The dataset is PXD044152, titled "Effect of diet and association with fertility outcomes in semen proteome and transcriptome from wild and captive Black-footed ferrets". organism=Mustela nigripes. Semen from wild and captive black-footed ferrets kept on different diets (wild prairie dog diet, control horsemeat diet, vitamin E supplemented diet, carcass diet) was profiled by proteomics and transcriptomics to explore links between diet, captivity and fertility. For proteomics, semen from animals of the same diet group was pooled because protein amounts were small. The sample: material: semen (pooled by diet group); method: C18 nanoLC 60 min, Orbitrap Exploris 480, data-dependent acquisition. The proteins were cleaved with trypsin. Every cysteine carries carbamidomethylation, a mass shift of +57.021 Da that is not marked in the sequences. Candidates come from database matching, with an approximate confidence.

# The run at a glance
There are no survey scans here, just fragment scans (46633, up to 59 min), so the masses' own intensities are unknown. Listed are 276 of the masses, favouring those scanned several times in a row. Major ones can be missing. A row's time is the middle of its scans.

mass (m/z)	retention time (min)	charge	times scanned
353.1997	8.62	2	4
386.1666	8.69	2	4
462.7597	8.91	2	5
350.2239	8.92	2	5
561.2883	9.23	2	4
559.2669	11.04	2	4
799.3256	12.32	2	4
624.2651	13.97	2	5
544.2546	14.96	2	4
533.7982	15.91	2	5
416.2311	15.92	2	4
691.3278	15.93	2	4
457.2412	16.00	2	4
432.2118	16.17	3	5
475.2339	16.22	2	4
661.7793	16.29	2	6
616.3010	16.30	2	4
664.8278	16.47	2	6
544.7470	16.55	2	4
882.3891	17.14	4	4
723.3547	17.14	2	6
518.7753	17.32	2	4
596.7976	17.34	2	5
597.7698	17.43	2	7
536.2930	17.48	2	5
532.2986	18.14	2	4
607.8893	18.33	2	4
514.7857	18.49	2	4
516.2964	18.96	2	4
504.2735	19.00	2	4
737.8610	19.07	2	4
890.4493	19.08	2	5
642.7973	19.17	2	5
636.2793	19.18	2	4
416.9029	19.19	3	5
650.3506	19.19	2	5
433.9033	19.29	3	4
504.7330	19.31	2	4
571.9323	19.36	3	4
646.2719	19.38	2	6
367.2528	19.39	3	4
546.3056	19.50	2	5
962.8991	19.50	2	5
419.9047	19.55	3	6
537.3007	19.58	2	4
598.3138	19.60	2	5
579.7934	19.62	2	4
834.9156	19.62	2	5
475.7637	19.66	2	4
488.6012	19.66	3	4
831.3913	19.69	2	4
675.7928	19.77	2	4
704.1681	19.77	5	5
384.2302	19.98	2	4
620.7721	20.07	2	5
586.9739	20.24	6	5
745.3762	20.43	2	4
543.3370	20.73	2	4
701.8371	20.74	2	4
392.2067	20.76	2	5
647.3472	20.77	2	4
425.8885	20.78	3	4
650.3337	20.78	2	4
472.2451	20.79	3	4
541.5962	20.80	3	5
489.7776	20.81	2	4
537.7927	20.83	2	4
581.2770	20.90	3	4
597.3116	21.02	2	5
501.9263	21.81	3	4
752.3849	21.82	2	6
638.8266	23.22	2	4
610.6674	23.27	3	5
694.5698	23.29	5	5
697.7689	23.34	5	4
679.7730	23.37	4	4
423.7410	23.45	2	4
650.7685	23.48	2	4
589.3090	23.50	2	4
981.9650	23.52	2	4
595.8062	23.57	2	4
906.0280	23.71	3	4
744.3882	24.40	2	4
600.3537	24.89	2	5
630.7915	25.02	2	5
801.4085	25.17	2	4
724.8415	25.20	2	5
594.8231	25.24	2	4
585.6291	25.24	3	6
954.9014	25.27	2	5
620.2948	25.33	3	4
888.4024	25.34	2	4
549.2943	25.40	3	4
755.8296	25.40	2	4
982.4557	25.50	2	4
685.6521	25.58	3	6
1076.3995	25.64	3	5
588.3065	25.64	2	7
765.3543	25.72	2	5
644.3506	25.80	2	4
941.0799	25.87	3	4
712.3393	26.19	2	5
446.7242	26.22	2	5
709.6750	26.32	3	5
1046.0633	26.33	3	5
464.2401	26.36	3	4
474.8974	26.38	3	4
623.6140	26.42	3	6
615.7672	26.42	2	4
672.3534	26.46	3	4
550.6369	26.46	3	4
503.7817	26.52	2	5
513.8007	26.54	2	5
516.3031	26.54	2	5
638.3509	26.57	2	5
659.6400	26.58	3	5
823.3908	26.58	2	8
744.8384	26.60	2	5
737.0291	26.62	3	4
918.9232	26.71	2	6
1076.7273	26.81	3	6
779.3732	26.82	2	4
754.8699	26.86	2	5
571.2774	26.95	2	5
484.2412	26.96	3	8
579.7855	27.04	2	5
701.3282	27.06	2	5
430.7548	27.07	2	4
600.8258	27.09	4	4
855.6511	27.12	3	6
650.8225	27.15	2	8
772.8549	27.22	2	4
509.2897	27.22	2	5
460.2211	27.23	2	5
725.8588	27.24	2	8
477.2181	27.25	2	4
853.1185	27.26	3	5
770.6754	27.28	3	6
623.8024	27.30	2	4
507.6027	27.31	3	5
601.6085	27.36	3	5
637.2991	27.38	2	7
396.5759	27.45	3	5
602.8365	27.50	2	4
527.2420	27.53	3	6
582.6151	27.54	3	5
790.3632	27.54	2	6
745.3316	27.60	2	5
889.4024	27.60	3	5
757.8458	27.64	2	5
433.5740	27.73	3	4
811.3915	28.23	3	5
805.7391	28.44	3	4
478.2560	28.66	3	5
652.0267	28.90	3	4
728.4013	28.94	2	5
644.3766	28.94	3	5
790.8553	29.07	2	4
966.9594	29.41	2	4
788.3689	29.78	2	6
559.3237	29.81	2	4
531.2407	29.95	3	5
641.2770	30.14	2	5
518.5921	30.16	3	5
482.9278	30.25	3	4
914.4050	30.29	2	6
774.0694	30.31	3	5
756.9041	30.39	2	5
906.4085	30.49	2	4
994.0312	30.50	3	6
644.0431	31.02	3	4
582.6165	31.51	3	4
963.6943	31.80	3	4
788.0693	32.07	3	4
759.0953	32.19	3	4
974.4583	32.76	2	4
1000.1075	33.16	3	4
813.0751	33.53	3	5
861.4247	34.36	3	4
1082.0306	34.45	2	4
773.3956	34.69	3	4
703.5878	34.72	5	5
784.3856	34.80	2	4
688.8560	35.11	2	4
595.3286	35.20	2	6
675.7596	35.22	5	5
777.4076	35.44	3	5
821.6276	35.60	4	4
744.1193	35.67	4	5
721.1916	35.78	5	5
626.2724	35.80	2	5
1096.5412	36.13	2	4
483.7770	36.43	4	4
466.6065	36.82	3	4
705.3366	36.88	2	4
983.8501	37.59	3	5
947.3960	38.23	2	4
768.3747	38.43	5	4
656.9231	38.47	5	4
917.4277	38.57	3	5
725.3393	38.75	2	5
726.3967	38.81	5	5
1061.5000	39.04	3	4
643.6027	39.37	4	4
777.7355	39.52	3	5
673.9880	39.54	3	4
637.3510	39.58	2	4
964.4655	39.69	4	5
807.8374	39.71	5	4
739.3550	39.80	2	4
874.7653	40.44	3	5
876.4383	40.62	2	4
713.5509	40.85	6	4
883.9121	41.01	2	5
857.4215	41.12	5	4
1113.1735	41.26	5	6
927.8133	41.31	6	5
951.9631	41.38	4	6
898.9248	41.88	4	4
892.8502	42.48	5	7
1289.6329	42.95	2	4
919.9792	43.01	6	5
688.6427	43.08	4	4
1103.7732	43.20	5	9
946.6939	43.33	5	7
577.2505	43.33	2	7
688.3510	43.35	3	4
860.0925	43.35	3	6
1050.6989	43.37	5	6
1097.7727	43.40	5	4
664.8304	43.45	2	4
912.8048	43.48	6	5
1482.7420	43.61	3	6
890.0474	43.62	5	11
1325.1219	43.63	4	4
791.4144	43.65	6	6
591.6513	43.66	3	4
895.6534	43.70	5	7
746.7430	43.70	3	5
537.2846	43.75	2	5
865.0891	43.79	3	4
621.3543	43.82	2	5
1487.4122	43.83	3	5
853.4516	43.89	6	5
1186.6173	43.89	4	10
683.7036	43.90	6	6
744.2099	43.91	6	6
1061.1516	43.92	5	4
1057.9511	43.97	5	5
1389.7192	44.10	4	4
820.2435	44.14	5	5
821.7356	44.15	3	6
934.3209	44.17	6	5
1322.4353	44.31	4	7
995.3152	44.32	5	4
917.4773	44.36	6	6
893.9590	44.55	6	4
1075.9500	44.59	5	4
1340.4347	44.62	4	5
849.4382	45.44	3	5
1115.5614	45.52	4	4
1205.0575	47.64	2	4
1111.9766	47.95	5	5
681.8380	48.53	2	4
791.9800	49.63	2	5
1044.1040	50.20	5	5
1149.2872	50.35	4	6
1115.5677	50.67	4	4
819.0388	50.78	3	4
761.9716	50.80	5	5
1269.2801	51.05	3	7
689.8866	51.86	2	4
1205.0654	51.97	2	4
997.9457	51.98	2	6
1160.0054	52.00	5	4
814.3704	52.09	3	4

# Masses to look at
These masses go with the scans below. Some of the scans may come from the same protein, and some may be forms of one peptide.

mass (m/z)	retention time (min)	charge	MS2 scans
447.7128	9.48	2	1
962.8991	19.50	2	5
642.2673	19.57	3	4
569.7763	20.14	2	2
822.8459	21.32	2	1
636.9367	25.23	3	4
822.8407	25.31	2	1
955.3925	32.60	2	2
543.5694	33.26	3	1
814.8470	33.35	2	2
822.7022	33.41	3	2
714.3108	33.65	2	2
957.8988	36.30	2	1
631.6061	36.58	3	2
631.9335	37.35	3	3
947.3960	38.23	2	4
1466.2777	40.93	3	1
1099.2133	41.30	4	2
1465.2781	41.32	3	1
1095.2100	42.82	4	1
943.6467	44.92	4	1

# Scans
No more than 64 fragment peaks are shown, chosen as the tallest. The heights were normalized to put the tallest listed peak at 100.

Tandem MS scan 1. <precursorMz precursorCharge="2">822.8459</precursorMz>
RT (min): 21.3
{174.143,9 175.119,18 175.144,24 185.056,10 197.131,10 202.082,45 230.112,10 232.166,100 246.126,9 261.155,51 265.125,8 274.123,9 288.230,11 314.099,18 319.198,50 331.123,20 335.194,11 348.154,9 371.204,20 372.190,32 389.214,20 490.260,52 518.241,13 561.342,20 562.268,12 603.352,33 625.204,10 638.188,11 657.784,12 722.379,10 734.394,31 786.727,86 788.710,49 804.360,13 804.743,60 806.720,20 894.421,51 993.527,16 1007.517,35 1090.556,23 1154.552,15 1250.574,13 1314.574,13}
Proposed sequence: SNECM[+15.9949]LCMLTQNK, 0.99
From: Double-headed protease inhibitor, submandibular gland (LOC101672856, A0A8U0SRW8, Mustela putorius)
Fragment annotation: b2-NH3 (185.056); b2 (202.082); internal-TQ (230.112); internal-LC-CO (246.126); y2 (261.155); internal-LC (274.123); b3-NH3 (314.099); b3 (331.123); y3-H2O (371.204); y3-NH3 (372.190); y3 (389.214); y4 (490.260); y5 (603.352); b5 (638.188); y10²⁺ (657.784); y6 (734.394); y7 (894.421); y8 (1007.517); y9 (1154.552); y10-CH4SO (1250.574); y10 (1314.574)

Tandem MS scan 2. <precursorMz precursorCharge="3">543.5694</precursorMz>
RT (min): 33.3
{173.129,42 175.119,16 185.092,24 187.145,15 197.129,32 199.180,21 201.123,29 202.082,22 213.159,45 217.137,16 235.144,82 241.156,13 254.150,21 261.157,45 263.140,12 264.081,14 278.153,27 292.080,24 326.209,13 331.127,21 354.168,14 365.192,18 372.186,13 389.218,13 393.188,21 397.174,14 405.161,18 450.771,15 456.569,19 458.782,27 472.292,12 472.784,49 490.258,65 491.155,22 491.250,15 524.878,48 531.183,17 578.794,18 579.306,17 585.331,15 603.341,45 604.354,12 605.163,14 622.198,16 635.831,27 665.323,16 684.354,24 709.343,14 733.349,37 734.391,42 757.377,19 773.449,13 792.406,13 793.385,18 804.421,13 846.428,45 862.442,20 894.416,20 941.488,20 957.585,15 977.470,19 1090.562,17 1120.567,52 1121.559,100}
Against scan 1, this peptide measures about 15.99 Da lighter. Shared peaks include scan 1's b2, b3, y2, y3, y4, y5, y6 and y7. Shifted by that mass: scan 1's b5 to 622.198.
Proposed sequence: SNECMLCMLTQNK, 0.99
From: Double-headed protease inhibitor, submandibular gland (LOC101672856, A0A8U0SRW8, Mustela putorius)
Fragment annotation: b2 (202.082); y2 (261.157); b3 (331.127); y3-NH3 (372.186); y3 (389.218); internal-CML (405.161); y4 (490.258); b4 (491.155); y5-H2O (585.331); y5 (603.341); b5-NH3 (605.163); b5 (622.198); y6 (734.391); y7 (894.416)

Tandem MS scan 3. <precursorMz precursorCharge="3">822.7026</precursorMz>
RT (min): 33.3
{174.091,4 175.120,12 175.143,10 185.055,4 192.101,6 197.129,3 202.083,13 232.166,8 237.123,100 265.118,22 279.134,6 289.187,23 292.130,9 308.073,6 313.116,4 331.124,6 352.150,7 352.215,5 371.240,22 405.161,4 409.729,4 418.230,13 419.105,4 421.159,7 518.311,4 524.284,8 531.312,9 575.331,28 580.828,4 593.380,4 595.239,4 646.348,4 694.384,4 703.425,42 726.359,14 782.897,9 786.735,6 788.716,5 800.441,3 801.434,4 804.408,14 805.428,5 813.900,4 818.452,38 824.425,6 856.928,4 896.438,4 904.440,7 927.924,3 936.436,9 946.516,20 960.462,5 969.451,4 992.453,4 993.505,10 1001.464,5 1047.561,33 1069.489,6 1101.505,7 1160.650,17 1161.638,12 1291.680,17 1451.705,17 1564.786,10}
Proposed sequence: TYSNECM[+15.9949]LCMLTQN[+0.9840]KGFPVR, 0.99
From: Double-headed protease inhibitor, submandibular gland (LOC101672856, A0A8U0SRW8, Mustela putorius)
Fragment annotation: y1 (175.120); internal-PV (197.129); internal-SN (202.083); a2 (237.123); b2 (265.118); internal-CM[+15.9949] (308.073); internal-SNE-H2O (313.116); internal-SNE (331.124); b3 (352.150); y6²⁺ (352.215); y3 (371.240); internal-LCM (405.161); y7²⁺ (409.729); internal-CM[+15.9949]L (421.159); y4 (518.311); y9²⁺ (524.284); y5 (575.331); y10²⁺ (580.828); b5 (595.239); y11²⁺ (646.348); y6 (703.425); y12²⁺ (726.359); y13²⁺ (782.897); y7-NH3 (801.434); y7 (818.452); y15-CH4SO²⁺ (904.440); y15-NH3²⁺ (927.924); y15²⁺ (936.436); y8 (946.516); y16-NH3²⁺ (992.453); y9 (1047.561); y18-CH4SO²⁺ (1069.489); y18²⁺ (1101.505); y10 (1160.650); y11 (1291.680); y12 (1451.705); y13 (1564.786)

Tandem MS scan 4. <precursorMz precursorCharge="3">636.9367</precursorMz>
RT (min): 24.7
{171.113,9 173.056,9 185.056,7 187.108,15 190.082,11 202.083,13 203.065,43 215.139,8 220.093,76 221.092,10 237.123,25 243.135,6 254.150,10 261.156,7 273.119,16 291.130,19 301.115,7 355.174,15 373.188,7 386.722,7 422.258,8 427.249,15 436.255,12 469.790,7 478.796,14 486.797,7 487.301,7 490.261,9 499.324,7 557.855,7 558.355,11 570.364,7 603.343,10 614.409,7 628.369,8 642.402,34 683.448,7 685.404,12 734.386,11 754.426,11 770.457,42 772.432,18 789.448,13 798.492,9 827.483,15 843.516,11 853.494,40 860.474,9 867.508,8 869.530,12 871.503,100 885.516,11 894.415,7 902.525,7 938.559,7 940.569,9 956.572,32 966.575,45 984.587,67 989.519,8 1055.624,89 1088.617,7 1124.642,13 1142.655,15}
Compared with scan 1, this peptide measures about 264.11 Da heavier. The peaks in common include scan 1's y2, y4, y5, y6 and y7.
Proposed sequence: TYSNECM[+15.9949]LCMLTQNK, 0.90
From: Double-headed protease inhibitor, submandibular gland (LOC101672856, A0A8U0SRW8, Mustela putorius)
Fragment annotation: a2 (237.123); y2 (261.156); y4 (490.261); y5 (603.343); y6 (734.386); y7 (894.415)

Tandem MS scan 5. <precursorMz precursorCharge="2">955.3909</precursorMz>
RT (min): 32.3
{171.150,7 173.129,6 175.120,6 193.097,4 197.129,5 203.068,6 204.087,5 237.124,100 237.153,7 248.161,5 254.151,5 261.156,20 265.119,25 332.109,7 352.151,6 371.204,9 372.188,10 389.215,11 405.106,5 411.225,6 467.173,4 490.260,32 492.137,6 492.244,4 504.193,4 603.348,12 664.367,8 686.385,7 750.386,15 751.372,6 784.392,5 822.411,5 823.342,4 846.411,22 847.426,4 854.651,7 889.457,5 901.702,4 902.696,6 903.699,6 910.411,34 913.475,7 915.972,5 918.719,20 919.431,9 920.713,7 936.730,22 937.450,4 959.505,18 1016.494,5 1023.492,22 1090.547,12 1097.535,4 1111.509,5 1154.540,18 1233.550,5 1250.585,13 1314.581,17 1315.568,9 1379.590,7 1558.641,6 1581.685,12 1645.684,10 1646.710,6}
Against scan 4, this peptide measures about 0.98 Da heavier. Shared peaks include that scan's y2, y4 and y5.
Proposed sequence: TYSN[+0.9840]ECMLCM[+15.9949]LTQNK, 0.99
From: Double-headed protease inhibitor, submandibular gland (LOC101672856, A0A8U0SRW8, Mustela putorius)
Fragment annotation: internal-SN[+0.9840] (203.068); a2 (237.124); y2 (261.156); b2 (265.119); internal-SN[+0.9840]E (332.109); b3 (352.151); y3-H2O (371.204); y3-NH3 (372.188); y3 (389.215); internal-N[+0.9840]EC (405.106); b4 (467.173); y4 (490.260); y5 (603.348); y6-CH4SO (686.385); y6 (750.386); y13²⁺ (823.342); y7-CH4SO (846.411); y7 (910.411); y8-CH4SO (959.505); y8 (1023.492); y9-CH4SO (1090.547); y9 (1154.540); y10 (1314.581); y12 (1558.641); y13-CH4SO (1581.685); y13 (1645.684)

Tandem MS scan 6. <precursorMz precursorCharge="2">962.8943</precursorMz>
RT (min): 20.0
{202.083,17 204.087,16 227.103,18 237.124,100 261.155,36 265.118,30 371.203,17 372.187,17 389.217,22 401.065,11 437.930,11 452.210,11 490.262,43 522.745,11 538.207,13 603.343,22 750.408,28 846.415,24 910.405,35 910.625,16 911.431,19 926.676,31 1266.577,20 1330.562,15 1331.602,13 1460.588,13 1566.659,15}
Relative to scan 4, this peptide measures about 15.99 Da heavier. Recurring here: scan 4's y2, y4 and y5. Moved by the same mass: that scan's y7 to 910.405.
Proposed sequence: TYSNECM[+15.9949]LCM[+15.9949]LTQNK, 0.99
From: Double-headed protease inhibitor, submandibular gland (LOC101672856, A0A8U0SRW8, Mustela putorius)
Fragment annotation: internal-SN (202.083); a2 (237.124); y2 (261.155); b2 (265.118); y3-H2O (371.203); y3-NH3 (372.187); y3 (389.217); y4 (490.262); y5 (603.343); y7-CH4SO (846.415); y7 (910.405); y10 (1330.562)

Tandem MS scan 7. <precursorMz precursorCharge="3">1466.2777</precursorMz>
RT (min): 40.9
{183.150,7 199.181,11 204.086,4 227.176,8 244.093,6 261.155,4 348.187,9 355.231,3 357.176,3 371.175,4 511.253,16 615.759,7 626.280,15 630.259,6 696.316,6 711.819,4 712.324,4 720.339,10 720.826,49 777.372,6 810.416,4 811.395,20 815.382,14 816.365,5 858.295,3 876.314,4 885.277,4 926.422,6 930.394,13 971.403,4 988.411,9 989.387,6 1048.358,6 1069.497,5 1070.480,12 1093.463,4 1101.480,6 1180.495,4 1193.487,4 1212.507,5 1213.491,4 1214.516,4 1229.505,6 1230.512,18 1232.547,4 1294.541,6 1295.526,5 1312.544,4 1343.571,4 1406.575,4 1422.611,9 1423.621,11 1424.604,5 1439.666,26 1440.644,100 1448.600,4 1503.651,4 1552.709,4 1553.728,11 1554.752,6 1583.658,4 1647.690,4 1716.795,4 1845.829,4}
Proposed sequence: ILQDNECDIECLQYSEM[+15.9949]CTMEYIPLCGSDGKN[+0.9840]YSNK as its M+2 isotope, 0.90
From: Double-headed protease inhibitor, submandibular gland (LOC101672856, A0A8U0SRW8, Mustela putorius)
Fragment annotation: a2 (199.181); b2 (227.176); internal-QD (244.093); y2 (261.155); y3 (348.187); b3 (355.231); internal-LQD (357.176); internal-PLC (371.175); y4 (511.253); y11²⁺ (615.759); y5 (626.280); internal-PLCGSD (630.259); b6-NH3 (696.316); y13-H2O²⁺ (711.819); y13-NH3²⁺ (712.324); y13²⁺ (720.826); y14²⁺ (777.372); y7 (811.395); y8 (926.422); b8 (988.411); y10 (1070.480); b9 (1101.480); b10-H2O (1212.507); b10-NH3 (1213.491); b10 (1230.512); y12 (1343.571); y13-H2O (1422.611); y13-NH3 (1423.621); y13 (1440.644); b12 (1503.651); y14 (1553.728); y27²⁺ (1647.690); y15 (1716.795); y16 (1845.829)

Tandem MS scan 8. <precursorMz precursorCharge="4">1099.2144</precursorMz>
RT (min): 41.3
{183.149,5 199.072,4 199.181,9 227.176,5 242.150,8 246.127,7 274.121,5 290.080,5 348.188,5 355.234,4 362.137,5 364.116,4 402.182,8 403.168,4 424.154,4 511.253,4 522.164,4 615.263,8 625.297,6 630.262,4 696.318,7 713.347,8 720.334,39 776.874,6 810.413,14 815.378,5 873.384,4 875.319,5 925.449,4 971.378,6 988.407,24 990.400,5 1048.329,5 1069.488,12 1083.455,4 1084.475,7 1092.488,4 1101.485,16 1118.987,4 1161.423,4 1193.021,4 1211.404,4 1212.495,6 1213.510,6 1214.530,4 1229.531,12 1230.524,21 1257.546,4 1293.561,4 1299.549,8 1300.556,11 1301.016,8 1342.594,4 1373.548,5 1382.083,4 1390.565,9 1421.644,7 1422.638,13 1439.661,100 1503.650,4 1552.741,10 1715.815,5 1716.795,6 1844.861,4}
Proposed sequence: ILQDNECDIECLQYSEM[+15.9949]CTMEYIPLCGSDGKNYSNK, 0.85; ILQDNECDIECLQYSEMCTM[+15.9949]EYIPLCGSDGKNYSNK, 0.10
From: Double-headed protease inhibitor, submandibular gland (LOC101672856, A0A8U0SRW8, Mustela putorius)
Fragment annotation for the leading candidate: a2 (199.181); b2 (227.176); internal-LQ (242.150); internal-CL-CO (246.127); internal-CL (274.121); internal-EC (290.080); y3 (348.188); b3 (355.234); internal-TME (362.137); internal-SEM[+15.9949] (364.116); internal-CLQ (402.182); internal-IEC (403.168); internal-MEY (424.154); y4 (511.253); y11²⁺ (615.263); y5 (625.297); b6-NH3 (696.318); b6 (713.347); y13²⁺ (720.334); y14²⁺ (776.874); y7 (810.413); b7 (873.384); y8 (925.449); b8-NH3 (971.378); b8 (988.407); y10 (1069.488); b9-NH3 (1084.475); b9 (1101.485); y19²⁺ (1118.987); y11-NH3 (1212.495); b10-NH3 (1213.510); y11 (1229.531); b10 (1230.524); y22²⁺ (1300.556); y12 (1342.594); b11-NH3 (1373.548); y23²⁺ (1382.083); b11 (1390.565); y13-H2O (1421.644); y13-NH3 (1422.638); y13 (1439.661); b12 (1503.650); y14 (1552.741); y15 (1715.815); y16 (1844.861)

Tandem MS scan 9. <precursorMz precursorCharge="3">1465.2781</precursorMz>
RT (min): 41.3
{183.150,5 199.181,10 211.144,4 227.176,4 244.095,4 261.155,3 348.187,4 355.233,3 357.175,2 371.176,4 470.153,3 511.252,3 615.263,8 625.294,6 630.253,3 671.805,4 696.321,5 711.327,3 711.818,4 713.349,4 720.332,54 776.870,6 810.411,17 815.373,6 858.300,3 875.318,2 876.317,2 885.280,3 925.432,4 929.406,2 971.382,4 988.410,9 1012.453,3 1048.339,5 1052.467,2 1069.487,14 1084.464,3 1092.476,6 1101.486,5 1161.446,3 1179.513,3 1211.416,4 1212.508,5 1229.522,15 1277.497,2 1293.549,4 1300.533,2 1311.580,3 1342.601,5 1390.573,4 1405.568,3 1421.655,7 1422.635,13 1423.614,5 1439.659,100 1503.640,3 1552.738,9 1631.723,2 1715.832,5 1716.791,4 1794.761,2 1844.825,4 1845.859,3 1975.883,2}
The same neutral mass as scan 8, at another charge and at about the same time. The peaks in common include that scan's y11²⁺, y12, y13, y13²⁺, y14, y14²⁺, y16 and y22²⁺.
Proposed sequence: ILQDNECDIECLQYSEM[+15.9949]CTMEYIPLCGSDGKNYSNK, 0.90; ILQDNECDIECLQYSEMCTM[+15.9949]EYIPLCGSDGKNYSNK, 0.10
From: Double-headed protease inhibitor, submandibular gland (LOC101672856, A0A8U0SRW8, Mustela putorius)
Fragment annotation for the leading candidate: internal-IP-CO (183.150); a2 (199.181); internal-IP (211.144); b2 (227.176); y2 (261.155); y3 (348.187); b3 (355.233); internal-LQD (357.175); internal-PLC (371.176); y4 (511.252); y11²⁺ (615.263); y5 (625.294); internal-PLCGSD (630.253); y12²⁺ (671.805); b6-NH3 (696.321); y13-H2O²⁺ (711.327); y13-NH3²⁺ (711.818); b6 (713.349); y13²⁺ (720.332); y14²⁺ (776.870); y7 (810.411); y8 (925.432); b8-NH3 (971.382); b8 (988.410); y9 (1012.453); y10-NH3 (1052.467); y10 (1069.487); b9-NH3 (1084.464); b9 (1101.486); b10-H2O (1212.508); y11 (1229.522); y22²⁺ (1300.533); y12 (1342.601); b11 (1390.573); y13-H2O (1421.655); y13-NH3 (1422.635); y13 (1439.659); b12 (1503.640); y14 (1552.738); b13 (1631.723); b14 (1794.761); y16 (1844.825); y17 (1975.883)

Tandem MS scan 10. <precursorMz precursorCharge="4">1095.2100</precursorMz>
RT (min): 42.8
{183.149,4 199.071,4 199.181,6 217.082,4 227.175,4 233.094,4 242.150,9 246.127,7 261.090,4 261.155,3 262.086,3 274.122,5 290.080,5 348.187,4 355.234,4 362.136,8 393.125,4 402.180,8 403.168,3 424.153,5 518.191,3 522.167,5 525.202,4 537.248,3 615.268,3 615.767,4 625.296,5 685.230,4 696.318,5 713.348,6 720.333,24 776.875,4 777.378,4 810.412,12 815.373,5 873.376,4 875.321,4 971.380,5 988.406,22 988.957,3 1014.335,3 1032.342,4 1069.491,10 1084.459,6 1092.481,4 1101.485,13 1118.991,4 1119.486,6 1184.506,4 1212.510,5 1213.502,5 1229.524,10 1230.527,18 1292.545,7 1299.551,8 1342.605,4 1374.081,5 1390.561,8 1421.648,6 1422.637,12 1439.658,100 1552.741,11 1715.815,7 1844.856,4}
Relative to scan 9, the neutral mass is about 16.00 Da lighter. Recurring here: scan 9's y11, y11²⁺, y12, y13, y13²⁺, y14, y14²⁺ and y16. Moved by the same mass, divided by the ion's charge: that scan's y22²⁺ to 1292.545.
Proposed sequence: ILQDNECDIECLQYSEMCTMEYIPLCGSDGKNYSNK, 0.90
From: Double-headed protease inhibitor, submandibular gland (LOC101672856, A0A8U0SRW8, Mustela putorius)
Fragment annotation: internal-SE-H2O (199.071); a2 (199.181); internal-SE (217.082); b2 (227.175); internal-TM (233.094); internal-LQ (242.150); internal-CL-CO (246.127); internal-EM (261.090); y2 (261.155); internal-CT (262.086); internal-CL (274.122); internal-EC (290.080); y3 (348.187); b3 (355.234); internal-TME (362.136); internal-MCT (393.125); internal-CLQ (402.180); internal-IEC (403.168); internal-MEY (424.153); internal-ECDI (518.191); internal-EMCT (522.167); internal-TMEY (525.202); y11²⁺ (615.268); y11²⁺ M+1 (615.767); y5 (625.296); b6-NH3 (696.318); b6 (713.348); y13²⁺ (720.333); y14²⁺ (776.875); y14²⁺ M+1 (777.378); y7 (810.412); b7 (873.376); b8-NH3 (971.380); b8 (988.406); y10 (1069.491); b9-NH3 (1084.459); b9 (1101.485); y19²⁺ (1118.991); y19²⁺ M+1 (1119.486); y20²⁺ (1184.506); b10-H2O (1212.510); b10-NH3 (1213.502); y11 (1229.524); b10 (1230.527); y22²⁺ (1292.545); y12 (1342.605); y23²⁺ (1374.081); b11 (1390.561); y13-H2O (1421.648); y13-NH3 (1422.637); y13 (1439.658); y14 (1552.741); y15 (1715.815); y16 (1844.856)

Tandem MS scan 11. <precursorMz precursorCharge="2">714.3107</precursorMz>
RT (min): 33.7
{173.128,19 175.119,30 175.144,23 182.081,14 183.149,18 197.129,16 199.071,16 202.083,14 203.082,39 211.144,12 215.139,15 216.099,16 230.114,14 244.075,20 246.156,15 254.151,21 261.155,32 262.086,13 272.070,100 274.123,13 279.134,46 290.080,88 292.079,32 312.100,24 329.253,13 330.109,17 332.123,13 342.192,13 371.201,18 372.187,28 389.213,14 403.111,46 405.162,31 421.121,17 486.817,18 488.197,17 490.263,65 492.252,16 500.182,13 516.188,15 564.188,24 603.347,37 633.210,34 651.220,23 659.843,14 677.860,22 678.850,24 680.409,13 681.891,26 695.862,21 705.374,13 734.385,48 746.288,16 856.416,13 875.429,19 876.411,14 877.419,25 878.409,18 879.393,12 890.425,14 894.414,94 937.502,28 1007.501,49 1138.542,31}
Relative to scan 2, this peptide measures about 201.08 Da lighter. Recurring here: that scan's y2, y3, y4, y5, y6 and y7. Shifted by that mass: scan 2's b4 to 290.080 (b2 here), b5 to 421.121 (b3 here).
Proposed sequence: ECMLCMLTQNK, 0.99
From: Double-headed protease inhibitor, submandibular gland (LOC101672856, A0A8U0SRW8, Mustela putorius)
Fragment annotation: internal-LT-H2O (197.129); internal-LT (215.139); internal-TQ (230.114); y2 (261.155); a2 (262.086); b2-H2O (272.070); internal-LC (274.123); b2 (290.080); internal-CM (292.079); y3-H2O (371.201); y3-NH3 (372.187); y3 (389.213); b3-H2O (403.111); internal-CML (405.162); b3 (421.121); y4 (490.263); b4-H2O (516.188); y5 (603.347); y6 (734.385); y7-H2O (876.411); y7 (894.414); y8 (1007.501); y9 (1138.542)

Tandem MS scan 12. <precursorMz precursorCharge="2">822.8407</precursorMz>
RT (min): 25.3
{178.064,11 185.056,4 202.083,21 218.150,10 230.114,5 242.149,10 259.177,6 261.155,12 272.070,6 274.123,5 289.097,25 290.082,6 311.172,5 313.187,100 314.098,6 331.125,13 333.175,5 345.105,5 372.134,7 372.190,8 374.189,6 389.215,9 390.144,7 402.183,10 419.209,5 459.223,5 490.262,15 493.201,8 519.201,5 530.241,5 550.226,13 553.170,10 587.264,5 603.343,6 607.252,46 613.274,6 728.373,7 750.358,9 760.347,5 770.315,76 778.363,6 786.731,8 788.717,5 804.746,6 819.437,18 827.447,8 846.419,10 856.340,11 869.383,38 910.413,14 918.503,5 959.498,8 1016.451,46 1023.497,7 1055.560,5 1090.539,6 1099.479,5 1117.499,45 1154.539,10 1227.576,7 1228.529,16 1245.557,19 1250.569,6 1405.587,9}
The same precursor as scan 1, but 4 min later. A modification may sit on another residue here, which would move the fragments between the two sites. Recurring here: that scan's b2, b3, y2, y3, y4, y5 and y9.
Proposed sequence: SNECMLCM[+15.9949]LTQNK, 0.99
From: Double-headed protease inhibitor, submandibular gland (LOC101672856, A0A8U0SRW8, Mustela putorius)
Fragment annotation: b2-NH3 (185.056); b2 (202.083); y2 (261.155); b3-NH3 (314.098); b3 (331.125); y3-NH3 (372.190); y3 (389.215); y4 (490.262); y5 (603.343); y7-CH4SO (846.419); y7 (910.413); y8-CH4SO (959.498); y8 (1023.497); y9-CH4SO (1090.539); y9 (1154.539); y10-CH4SO (1250.569)

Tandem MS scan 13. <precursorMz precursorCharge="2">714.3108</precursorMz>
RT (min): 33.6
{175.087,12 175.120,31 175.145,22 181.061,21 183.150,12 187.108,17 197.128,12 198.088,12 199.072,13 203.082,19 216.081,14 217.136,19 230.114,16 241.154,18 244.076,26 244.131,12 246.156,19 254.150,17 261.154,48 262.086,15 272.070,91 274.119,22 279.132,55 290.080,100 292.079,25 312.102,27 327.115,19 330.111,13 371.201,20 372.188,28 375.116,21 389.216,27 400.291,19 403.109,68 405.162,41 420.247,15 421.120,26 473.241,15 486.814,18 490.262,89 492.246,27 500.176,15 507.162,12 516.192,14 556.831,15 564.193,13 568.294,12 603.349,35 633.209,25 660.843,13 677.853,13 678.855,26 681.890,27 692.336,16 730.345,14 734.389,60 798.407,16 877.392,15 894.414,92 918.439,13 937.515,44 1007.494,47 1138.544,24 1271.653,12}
The same precursor as scan 11 and at about the same time. Shared peaks include that scan's y2, y3, y4, y5, y6, y7, y8 and y9.
Proposed sequence: ECMLCMLTQNK, 0.99
From: Double-headed protease inhibitor, submandibular gland (LOC101672856, A0A8U0SRW8, Mustela putorius)
Fragment annotation: internal-TQ (230.114); y2-NH3 (244.131); y2 (261.154); a2 (262.086); b2-H2O (272.070); internal-LC (274.119); b2 (290.080); internal-CM (292.079); y3-H2O (371.201); y3-NH3 (372.188); y3 (389.216); b3-H2O (403.109); internal-CML (405.162); b3 (421.120); y4-NH3 (473.241); y4 (490.262); b4-H2O (516.192); y5 (603.349); y6 (734.389); y7-NH3 (877.392); y7 (894.414); y8 (1007.494); y9 (1138.544)

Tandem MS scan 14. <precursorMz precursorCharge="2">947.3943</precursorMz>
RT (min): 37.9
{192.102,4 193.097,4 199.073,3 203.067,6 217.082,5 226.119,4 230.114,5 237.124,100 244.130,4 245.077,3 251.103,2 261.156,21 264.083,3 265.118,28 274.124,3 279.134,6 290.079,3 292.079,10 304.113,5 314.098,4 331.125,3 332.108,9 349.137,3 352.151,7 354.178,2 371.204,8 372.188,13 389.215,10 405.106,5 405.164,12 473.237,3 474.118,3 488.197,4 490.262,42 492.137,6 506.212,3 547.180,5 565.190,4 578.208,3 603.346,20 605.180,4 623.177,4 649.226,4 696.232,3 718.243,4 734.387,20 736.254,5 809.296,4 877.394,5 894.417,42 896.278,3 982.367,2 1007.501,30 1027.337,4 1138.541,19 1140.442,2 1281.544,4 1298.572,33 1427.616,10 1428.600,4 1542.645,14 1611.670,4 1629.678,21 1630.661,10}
Relative to scan 5, the neutral mass is about 15.99 Da lighter. The peaks in common include that scan's b2, b3, y2, y3, y4 and y5. Shifted by that mass: that scan's y6 to 734.387, y7 to 894.417, y8 to 1007.501, y9 to 1138.541, y10 to 1298.572.
Proposed sequence: TYSN[+0.9840]ECMLCMLTQNK, 0.98
From: Double-headed protease inhibitor, submandibular gland (LOC101672856, A0A8U0SRW8, Mustela putorius)
Fragment annotation: internal-SN[+0.9840] (203.067); internal-N[+0.9840]E-CO (217.082); internal-TQ (230.114); a2 (237.124); y2-NH3 (244.130); internal-N[+0.9840]E (245.077); internal-YS (251.103); y2 (261.156); internal-CM-CO (264.083); b2 (265.118); internal-LC (274.124); internal-EC (290.079); internal-CM (292.079); internal-SN[+0.9840]E-H2O (314.098); internal-SN[+0.9840]E (332.108); b3 (352.151); y3-H2O (371.204); y3-NH3 (372.188); y3 (389.215); internal-N[+0.9840]EC (405.106); internal-CML (405.164); y4-NH3 (473.237); y4 (490.262); internal-SN[+0.9840]EC (492.137); internal-CMLT (506.212); internal-CMLC (565.190); b5-H2O (578.208); y5 (603.346); y6 (734.387); y7-NH3 (877.394); y7 (894.417); b8-H2O (982.367); y8 (1007.501); y9 (1138.541); y10-NH3 (1281.544); y10 (1298.572); y11 (1427.616); y12 (1542.645); y13-H2O (1611.670); y13 (1629.678)

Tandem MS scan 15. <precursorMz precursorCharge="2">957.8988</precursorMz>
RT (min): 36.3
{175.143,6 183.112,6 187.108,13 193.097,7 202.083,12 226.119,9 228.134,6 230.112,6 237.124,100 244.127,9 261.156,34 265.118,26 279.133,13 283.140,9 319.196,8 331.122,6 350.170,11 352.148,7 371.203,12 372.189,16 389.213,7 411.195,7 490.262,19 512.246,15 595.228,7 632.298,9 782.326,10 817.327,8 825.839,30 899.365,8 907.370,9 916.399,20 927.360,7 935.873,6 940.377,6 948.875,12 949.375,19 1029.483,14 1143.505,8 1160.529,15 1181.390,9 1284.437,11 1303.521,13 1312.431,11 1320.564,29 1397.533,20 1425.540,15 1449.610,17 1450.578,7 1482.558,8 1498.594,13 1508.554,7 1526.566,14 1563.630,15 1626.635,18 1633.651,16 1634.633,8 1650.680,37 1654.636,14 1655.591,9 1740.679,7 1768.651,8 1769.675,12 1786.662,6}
Proposed sequence: none found

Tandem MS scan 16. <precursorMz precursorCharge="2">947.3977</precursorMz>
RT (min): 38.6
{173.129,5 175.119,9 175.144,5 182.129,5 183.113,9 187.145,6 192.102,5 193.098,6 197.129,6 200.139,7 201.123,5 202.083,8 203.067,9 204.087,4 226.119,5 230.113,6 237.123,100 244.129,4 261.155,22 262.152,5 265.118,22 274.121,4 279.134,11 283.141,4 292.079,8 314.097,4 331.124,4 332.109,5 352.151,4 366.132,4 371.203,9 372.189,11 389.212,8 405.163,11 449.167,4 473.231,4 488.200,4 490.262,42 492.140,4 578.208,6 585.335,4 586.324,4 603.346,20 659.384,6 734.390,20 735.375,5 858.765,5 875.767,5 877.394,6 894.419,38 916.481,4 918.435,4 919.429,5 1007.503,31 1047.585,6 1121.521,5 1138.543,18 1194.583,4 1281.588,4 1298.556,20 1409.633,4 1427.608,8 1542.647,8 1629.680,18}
The same precursor as scan 14. The peaks in common include that scan's y5, y6, y7, y8, y9, y11, y12 and y13.
Proposed sequence: TYSN[+0.9840]ECMLCMLTQNK, 0.99
From: Double-headed protease inhibitor, submandibular gland (LOC101672856, A0A8U0SRW8, Mustela putorius)
Fragment annotation: internal-SN[+0.9840] (203.067); internal-TQ (230.113); a2 (237.123); y2-NH3 (244.129); y2 (261.155); b2 (265.118); internal-LC (274.121); internal-CM (292.079); internal-SN[+0.9840]E-H2O (314.097); internal-SN[+0.9840]E (332.109); b3 (352.151); internal-YSN[+0.9840] (366.132); y3-H2O (371.203); y3-NH3 (372.189); y3 (389.212); internal-CML (405.163); b4-H2O (449.167); y4-NH3 (473.231); y4 (490.262); internal-SN[+0.9840]EC (492.140); b5-H2O (578.208); y5-H2O (585.335); y5-NH3 (586.324); y5 (603.346); y6 (734.390); y7-NH3 (877.394); y7 (894.419); y8 (1007.503); y9-NH3 (1121.521); y9 (1138.543); y11 (1427.608); y12 (1542.647); y13 (1629.680)

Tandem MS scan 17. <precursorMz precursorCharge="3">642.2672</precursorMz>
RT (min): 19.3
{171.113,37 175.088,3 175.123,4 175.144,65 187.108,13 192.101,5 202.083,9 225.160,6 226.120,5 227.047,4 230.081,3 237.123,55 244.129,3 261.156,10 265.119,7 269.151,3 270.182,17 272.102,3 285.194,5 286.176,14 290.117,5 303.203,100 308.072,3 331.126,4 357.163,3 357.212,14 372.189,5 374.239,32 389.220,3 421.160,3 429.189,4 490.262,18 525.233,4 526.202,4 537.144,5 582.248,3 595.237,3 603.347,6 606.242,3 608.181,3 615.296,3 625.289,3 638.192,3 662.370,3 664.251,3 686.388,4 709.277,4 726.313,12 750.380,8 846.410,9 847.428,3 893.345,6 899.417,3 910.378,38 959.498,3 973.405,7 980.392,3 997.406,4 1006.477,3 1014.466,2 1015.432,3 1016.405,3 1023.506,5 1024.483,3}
The same neutral mass as scan 6, in a different charge state. Shared peaks include that scan's b2, y2, y3, y4 and y5.
Proposed sequence: TYSNECM[+15.9949]LCM[+15.9949]LTQNK, 0.99
From: Double-headed protease inhibitor, submandibular gland (LOC101672856, A0A8U0SRW8, Mustela putorius)
Fragment annotation: a2 (237.123); y2-NH3 (244.129); y2 (261.156); b2 (265.119); internal-SNE (331.126); y3-NH3 (372.189); y3 (389.220); internal-CM[+15.9949]L (421.160); y4 (490.262); b5 (595.237); y5 (603.347); y6-CH4SO (686.388); y6 (750.380); y7-CH4SO (846.410); y8-CH4SO (959.498); y8-NH3 (1006.477); y8 (1023.506)

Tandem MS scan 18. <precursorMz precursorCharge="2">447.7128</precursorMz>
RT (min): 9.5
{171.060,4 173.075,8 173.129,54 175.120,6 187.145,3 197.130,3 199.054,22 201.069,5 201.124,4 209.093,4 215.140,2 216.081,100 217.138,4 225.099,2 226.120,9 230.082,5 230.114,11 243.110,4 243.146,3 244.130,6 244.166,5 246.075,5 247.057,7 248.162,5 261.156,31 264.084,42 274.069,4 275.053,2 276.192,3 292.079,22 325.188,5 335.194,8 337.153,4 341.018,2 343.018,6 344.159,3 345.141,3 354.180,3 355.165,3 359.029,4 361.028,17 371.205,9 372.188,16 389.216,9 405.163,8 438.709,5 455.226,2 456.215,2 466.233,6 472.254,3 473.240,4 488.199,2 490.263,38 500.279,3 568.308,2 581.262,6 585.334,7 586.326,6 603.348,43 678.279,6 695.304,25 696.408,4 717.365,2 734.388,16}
Relative to scan 11, this peptide measures about 533.20 Da lighter. Shared peaks include that scan's y2, y3, y4, y5 and y6.
Proposed sequence: CMLTQNK, 0.99
From: Double-headed protease inhibitor, submandibular gland (LOC101672856, A0A8U0SRW8, Mustela putorius)
Fragment annotation: y2-H2O (243.146); y2-NH3 (244.130); y2 (261.156); a2 (264.084); b2-H2O (274.069); b2 (292.079); internal-TQN (344.159); y3-H2O (371.205); y3-NH3 (372.188); y3 (389.216); b3 (405.163); p-H2O²⁺ (438.709); y4-H2O (472.254); y4-NH3 (473.240); b4-H2O (488.199); y4 (490.263); y5-H2O (585.334); y5-NH3 (586.326); y5 (603.348); y6-NH3 (717.365); y6 (734.388)

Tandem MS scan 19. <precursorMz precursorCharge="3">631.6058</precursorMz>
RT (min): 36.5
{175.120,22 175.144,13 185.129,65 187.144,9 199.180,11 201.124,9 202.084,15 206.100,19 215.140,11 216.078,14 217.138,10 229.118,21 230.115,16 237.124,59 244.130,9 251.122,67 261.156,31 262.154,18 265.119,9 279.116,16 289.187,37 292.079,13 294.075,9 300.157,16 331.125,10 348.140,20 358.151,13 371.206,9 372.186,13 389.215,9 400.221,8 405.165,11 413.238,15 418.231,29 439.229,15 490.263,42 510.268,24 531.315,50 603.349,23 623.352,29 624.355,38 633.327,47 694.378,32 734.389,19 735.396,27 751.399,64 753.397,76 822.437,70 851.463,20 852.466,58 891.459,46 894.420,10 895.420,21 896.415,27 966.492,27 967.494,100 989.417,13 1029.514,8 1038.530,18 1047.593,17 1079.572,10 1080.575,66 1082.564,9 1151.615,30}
Compared with scan 14, this peptide measures about 0.98 Da lighter. Shared peaks include scan 14's b2, y2, y3, y4, y5, y6 and y7.
Proposed sequence: TYSNECMLCMLTQNK, 0.90
From: Double-headed protease inhibitor, submandibular gland (LOC101672856, A0A8U0SRW8, Mustela putorius)
Fragment annotation: a2 (237.124); y2-NH3 (244.130); y2 (261.156); b2 (265.119); y3-H2O (371.206); y3-NH3 (372.186); y3 (389.215); y4 (490.263); y5 (603.349); y6 (734.389); y7 (894.420)
Probably mixed in: LALDVEIATYR, charge 2, m/z 632.35; its peaks: y1 (175.120); b2 (185.129); b4 (413.238); y3 (439.229); y4 (510.268); y5 (623.352); y7 (851.463); y8 (966.492); y9 (1079.572)

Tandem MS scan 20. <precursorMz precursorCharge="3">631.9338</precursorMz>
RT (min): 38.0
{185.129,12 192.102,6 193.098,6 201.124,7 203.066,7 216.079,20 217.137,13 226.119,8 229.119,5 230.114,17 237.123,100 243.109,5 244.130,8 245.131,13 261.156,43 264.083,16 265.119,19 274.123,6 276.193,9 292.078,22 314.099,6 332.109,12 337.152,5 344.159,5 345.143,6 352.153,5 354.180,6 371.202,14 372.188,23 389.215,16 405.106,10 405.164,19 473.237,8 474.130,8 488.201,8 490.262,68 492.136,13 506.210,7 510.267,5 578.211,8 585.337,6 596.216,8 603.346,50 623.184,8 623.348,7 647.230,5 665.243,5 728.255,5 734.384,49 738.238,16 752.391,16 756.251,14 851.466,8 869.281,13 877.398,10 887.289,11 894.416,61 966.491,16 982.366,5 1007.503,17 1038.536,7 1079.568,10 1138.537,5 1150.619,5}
The same neutral mass as scan 16, in a different charge state. The peaks in common include scan 16's y2, y3, y4, y5, y6, y7, y8 and y9.
Proposed sequence: TYSN[+0.9840]ECMLCMLTQNK, 0.95
From: Double-headed protease inhibitor, submandibular gland (LOC101672856, A0A8U0SRW8, Mustela putorius)
Fragment annotation: internal-SN[+0.9840] (203.066); internal-ML-CO (217.137); internal-TQ (230.114); a2 (237.123); internal-QN (243.109); y2-NH3 (244.130); internal-ML (245.131); y2 (261.156); internal-CM-CO (264.083); b2 (265.119); internal-LC (274.123); internal-CM (292.078); internal-SN[+0.9840]E-H2O (314.099); internal-SN[+0.9840]E (332.109); internal-TQN (344.159); b3 (352.153); y3-H2O (371.202); y3-NH3 (372.188); y3 (389.215); internal-N[+0.9840]EC (405.106); internal-CML (405.164); y4-NH3 (473.237); y4 (490.262); internal-SN[+0.9840]EC (492.136); internal-CMLT (506.210); b5-H2O (578.211); y5-H2O (585.337); b5 (596.216); y5 (603.346); a6 (728.255); y6 (734.384); b6-H2O (738.238); b6 (756.251); b7-H2O (869.281); y7-NH3 (877.398); b7 (887.289); y7 (894.416); b8-H2O (982.366); y8 (1007.503); y9 (1138.537)

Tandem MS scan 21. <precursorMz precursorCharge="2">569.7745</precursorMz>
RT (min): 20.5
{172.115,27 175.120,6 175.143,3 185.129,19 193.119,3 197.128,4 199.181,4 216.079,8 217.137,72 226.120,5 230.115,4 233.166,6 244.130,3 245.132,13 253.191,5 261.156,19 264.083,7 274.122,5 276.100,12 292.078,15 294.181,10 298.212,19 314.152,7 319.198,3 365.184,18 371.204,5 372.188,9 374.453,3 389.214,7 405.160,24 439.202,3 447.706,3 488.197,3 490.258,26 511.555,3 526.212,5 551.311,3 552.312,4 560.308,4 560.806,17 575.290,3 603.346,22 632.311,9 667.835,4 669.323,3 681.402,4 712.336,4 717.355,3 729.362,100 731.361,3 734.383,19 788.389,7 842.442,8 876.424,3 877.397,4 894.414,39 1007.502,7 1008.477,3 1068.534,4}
Relative to scan 18, the neutral mass is about 244.12 Da heavier. The peaks in common include scan 18's y2, y3, y4, y5 and y6.
Proposed sequence: MLCMLTQNK, 0.99
From: Double-headed protease inhibitor, submandibular gland (LOC101672856, A0A8U0SRW8, Mustela putorius)
Fragment annotation: a2 (217.137); internal-TQ (230.115); y2-NH3 (244.130); b2 (245.132); y2 (261.156); internal-CM-CO (264.083); internal-LC (274.122); internal-CM (292.078); y3-H2O (371.204); y3-NH3 (372.188); y3 (389.214); b3 (405.160); y7-NH3²⁺ (439.202); y7²⁺ (447.706); y4 (490.258); y5 (603.346); y6-NH3 (717.355); y6 (734.383); y7-NH3 (877.397); y7 (894.414); y8 (1007.502)

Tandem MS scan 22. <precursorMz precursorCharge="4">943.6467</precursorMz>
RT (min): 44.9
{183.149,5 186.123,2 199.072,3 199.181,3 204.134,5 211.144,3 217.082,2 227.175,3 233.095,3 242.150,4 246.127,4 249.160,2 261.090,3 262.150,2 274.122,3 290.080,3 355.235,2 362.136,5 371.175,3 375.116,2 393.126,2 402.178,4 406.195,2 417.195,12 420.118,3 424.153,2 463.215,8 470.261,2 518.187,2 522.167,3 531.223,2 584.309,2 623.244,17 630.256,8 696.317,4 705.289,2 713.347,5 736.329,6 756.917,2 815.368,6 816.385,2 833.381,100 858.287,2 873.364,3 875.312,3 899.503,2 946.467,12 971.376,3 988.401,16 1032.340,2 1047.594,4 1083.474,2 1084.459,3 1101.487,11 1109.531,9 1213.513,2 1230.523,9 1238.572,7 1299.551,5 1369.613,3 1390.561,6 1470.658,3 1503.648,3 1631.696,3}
Against scan 10, the neutral mass is about 606.25 Da lighter. The peaks in common include scan 10's b2, b3, b6, b8, b9, b10 and b11. Moved by the same mass, divided by the ion's charge: scan 10's y13²⁺ to 417.195 (y8²⁺ here), y14 to 946.467 (y9 here).
Proposed sequence: ILQDNECDIECLQYSEMCTMEYIPLCGSDGK, 0.99
From: Double-headed protease inhibitor, submandibular gland (LOC101672856, A0A8U0SRW8, Mustela putorius)
Fragment annotation: internal-IP-CO (183.149); y2-H2O (186.123); internal-SE-H2O (199.072); a2 (199.181); y2 (204.134); internal-IP (211.144); internal-SE (217.082); b2 (227.175); internal-TM (233.095); internal-LQ (242.150); internal-CL-CO (246.127); internal-EM (261.090); internal-CL (274.122); internal-EC (290.080); b3 (355.235); internal-TME (362.136); internal-PLC (371.175); internal-MCT-H2O (375.116); internal-MCT (393.126); internal-CLQ (402.178); y4 (406.195); y8²⁺ (417.195); internal-CGSD (420.118); internal-MEY (424.153); y5 (463.215); b4 (470.261); internal-ECDI (518.187); internal-EMCT (522.167); internal-ECLQ (531.223); b5 (584.309); y6 (623.244); internal-PLCGSD (630.256); b6-NH3 (696.317); b6 (713.347); y7 (736.329); y8-H2O (815.368); y8 (833.381); y9 (946.467); b8-NH3 (971.376); b8 (988.401); b9-H2O (1083.474); b9-NH3 (1084.459); b9 (1101.487); y10 (1109.531); b10-NH3 (1213.513); b10 (1230.523); y11 (1238.572); y12 (1369.613); b11 (1390.561); y13 (1470.658); b12 (1503.648); b13 (1631.696)

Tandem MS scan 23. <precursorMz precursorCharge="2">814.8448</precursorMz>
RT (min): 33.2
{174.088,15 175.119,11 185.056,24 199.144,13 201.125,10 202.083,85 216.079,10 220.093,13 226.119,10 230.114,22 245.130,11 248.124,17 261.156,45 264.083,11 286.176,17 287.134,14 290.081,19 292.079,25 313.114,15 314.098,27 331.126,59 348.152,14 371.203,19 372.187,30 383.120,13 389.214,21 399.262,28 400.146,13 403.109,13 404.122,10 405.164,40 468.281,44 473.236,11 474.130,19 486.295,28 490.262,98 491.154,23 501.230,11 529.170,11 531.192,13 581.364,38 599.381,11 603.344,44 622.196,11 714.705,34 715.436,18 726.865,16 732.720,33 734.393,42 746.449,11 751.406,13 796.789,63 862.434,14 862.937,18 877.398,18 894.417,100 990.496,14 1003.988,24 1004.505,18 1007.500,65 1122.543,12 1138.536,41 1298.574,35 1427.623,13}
The same neutral mass as scan 2, at another charge and at about the same time. The peaks in common include scan 2's b4, b5, y2, y3, y4, y5, y6 and y7.
Proposed sequence: SNECMLCMLTQNK, 0.99
From: Double-headed protease inhibitor, submandibular gland (LOC101672856, A0A8U0SRW8, Mustela putorius)
Fragment annotation: a2 (174.088); b2-NH3 (185.056); b2 (202.083); internal-TQ (230.114); internal-ML (245.130); y2 (261.156); internal-CM-CO (264.083); internal-EC (290.081); internal-CM (292.079); b3-H2O (313.114); b3-NH3 (314.098); b3 (331.126); y3-H2O (371.203); y3-NH3 (372.187); y3 (389.214); internal-NEC (404.122); internal-CML (405.164); y4-NH3 (473.236); b4-NH3 (474.130); y4 (490.262); b4 (491.154); y5 (603.344); b5 (622.196); y6 (734.393); y7-NH3 (877.398); y7 (894.417); y8 (1007.500); y9 (1138.536); y10 (1298.574); y11 (1427.623)

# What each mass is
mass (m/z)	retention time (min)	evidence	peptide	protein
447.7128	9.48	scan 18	CMLTQNK	Double-headed protease inhibitor, submandibular gland (A0A8U0SRW8)
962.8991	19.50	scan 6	TYSNECM[+15.9949]LCM[+15.9949]LTQNK	Double-headed protease inhibitor, submandibular gland (A0A8U0SRW8)
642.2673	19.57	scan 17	TYSNECM[+15.9949]LCM[+15.9949]LTQNK	Double-headed protease inhibitor, submandibular gland (A0A8U0SRW8)
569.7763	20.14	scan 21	MLCMLTQNK	Double-headed protease inhibitor, submandibular gland (A0A8U0SRW8)
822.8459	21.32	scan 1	SNECM[+15.9949]LCMLTQNK	Double-headed protease inhibitor, submandibular gland (A0A8U0SRW8)
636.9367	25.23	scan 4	TYSNECM[+15.9949]LCMLTQNK	Double-headed protease inhibitor, submandibular gland (A0A8U0SRW8)
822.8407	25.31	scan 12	SNECMLCM[+15.9949]LTQNK	Double-headed protease inhibitor, submandibular gland (A0A8U0SRW8)
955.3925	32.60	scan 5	TYSN[+0.9840]ECMLCM[+15.9949]LTQNK	Double-headed protease inhibitor, submandibular gland (A0A8U0SRW8)
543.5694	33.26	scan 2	SNECMLCMLTQNK	Double-headed protease inhibitor, submandibular gland (A0A8U0SRW8)
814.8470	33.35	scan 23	SNECMLCMLTQNK	Double-headed protease inhibitor, submandibular gland (A0A8U0SRW8)
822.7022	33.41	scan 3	TYSNECM[+15.9949]LCMLTQN[+0.9840]KGFPVR	Double-headed protease inhibitor, submandibular gland (A0A8U0SRW8)
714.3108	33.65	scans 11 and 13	ECMLCMLTQNK	Double-headed protease inhibitor, submandibular gland (A0A8U0SRW8)
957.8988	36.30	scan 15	unknown	-
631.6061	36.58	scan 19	TYSNECMLCMLTQNK	Double-headed protease inhibitor, submandibular gland (A0A8U0SRW8)
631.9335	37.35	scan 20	TYSN[+0.9840]ECMLCMLTQNK	Double-headed protease inhibitor, submandibular gland (A0A8U0SRW8)
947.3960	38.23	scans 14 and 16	TYSN[+0.9840]ECMLCMLTQNK	Double-headed protease inhibitor, submandibular gland (A0A8U0SRW8)
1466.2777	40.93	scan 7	ILQDNECDIECLQYSEM[+15.9949]CTMEYIPLCGSDGKN[+0.9840]YSNK as its M+2 isotope	Double-headed protease inhibitor, submandibular gland (A0A8U0SRW8)
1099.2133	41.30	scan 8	ILQDNECDIECLQYSEM[+15.9949]CTMEYIPLCGSDGKNYSNK (site uncertain)	Double-headed protease inhibitor, submandibular gland (A0A8U0SRW8)
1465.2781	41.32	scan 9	ILQDNECDIECLQYSEM[+15.9949]CTMEYIPLCGSDGKNYSNK (site uncertain)	Double-headed protease inhibitor, submandibular gland (A0A8U0SRW8)
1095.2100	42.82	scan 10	ILQDNECDIECLQYSEMCTMEYIPLCGSDGKNYSNK	Double-headed protease inhibitor, submandibular gland (A0A8U0SRW8)
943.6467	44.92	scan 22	ILQDNECDIECLQYSEMCTMEYIPLCGSDGK	Double-headed protease inhibitor, submandibular gland (A0A8U0SRW8)

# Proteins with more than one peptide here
- Scans 1, 2, 3, 4, 5, 6, 7, 8, 9, 10, 11, 12, 13, 14, 16, 17, 18, 19, 20, 21, 22 and 23: 8 peptides of Double-headed protease inhibitor, submandibular gland (LOC101672856, A0A8U0SRW8, Mustela putorius). These scans cover residues 81-136 of its 161 residues.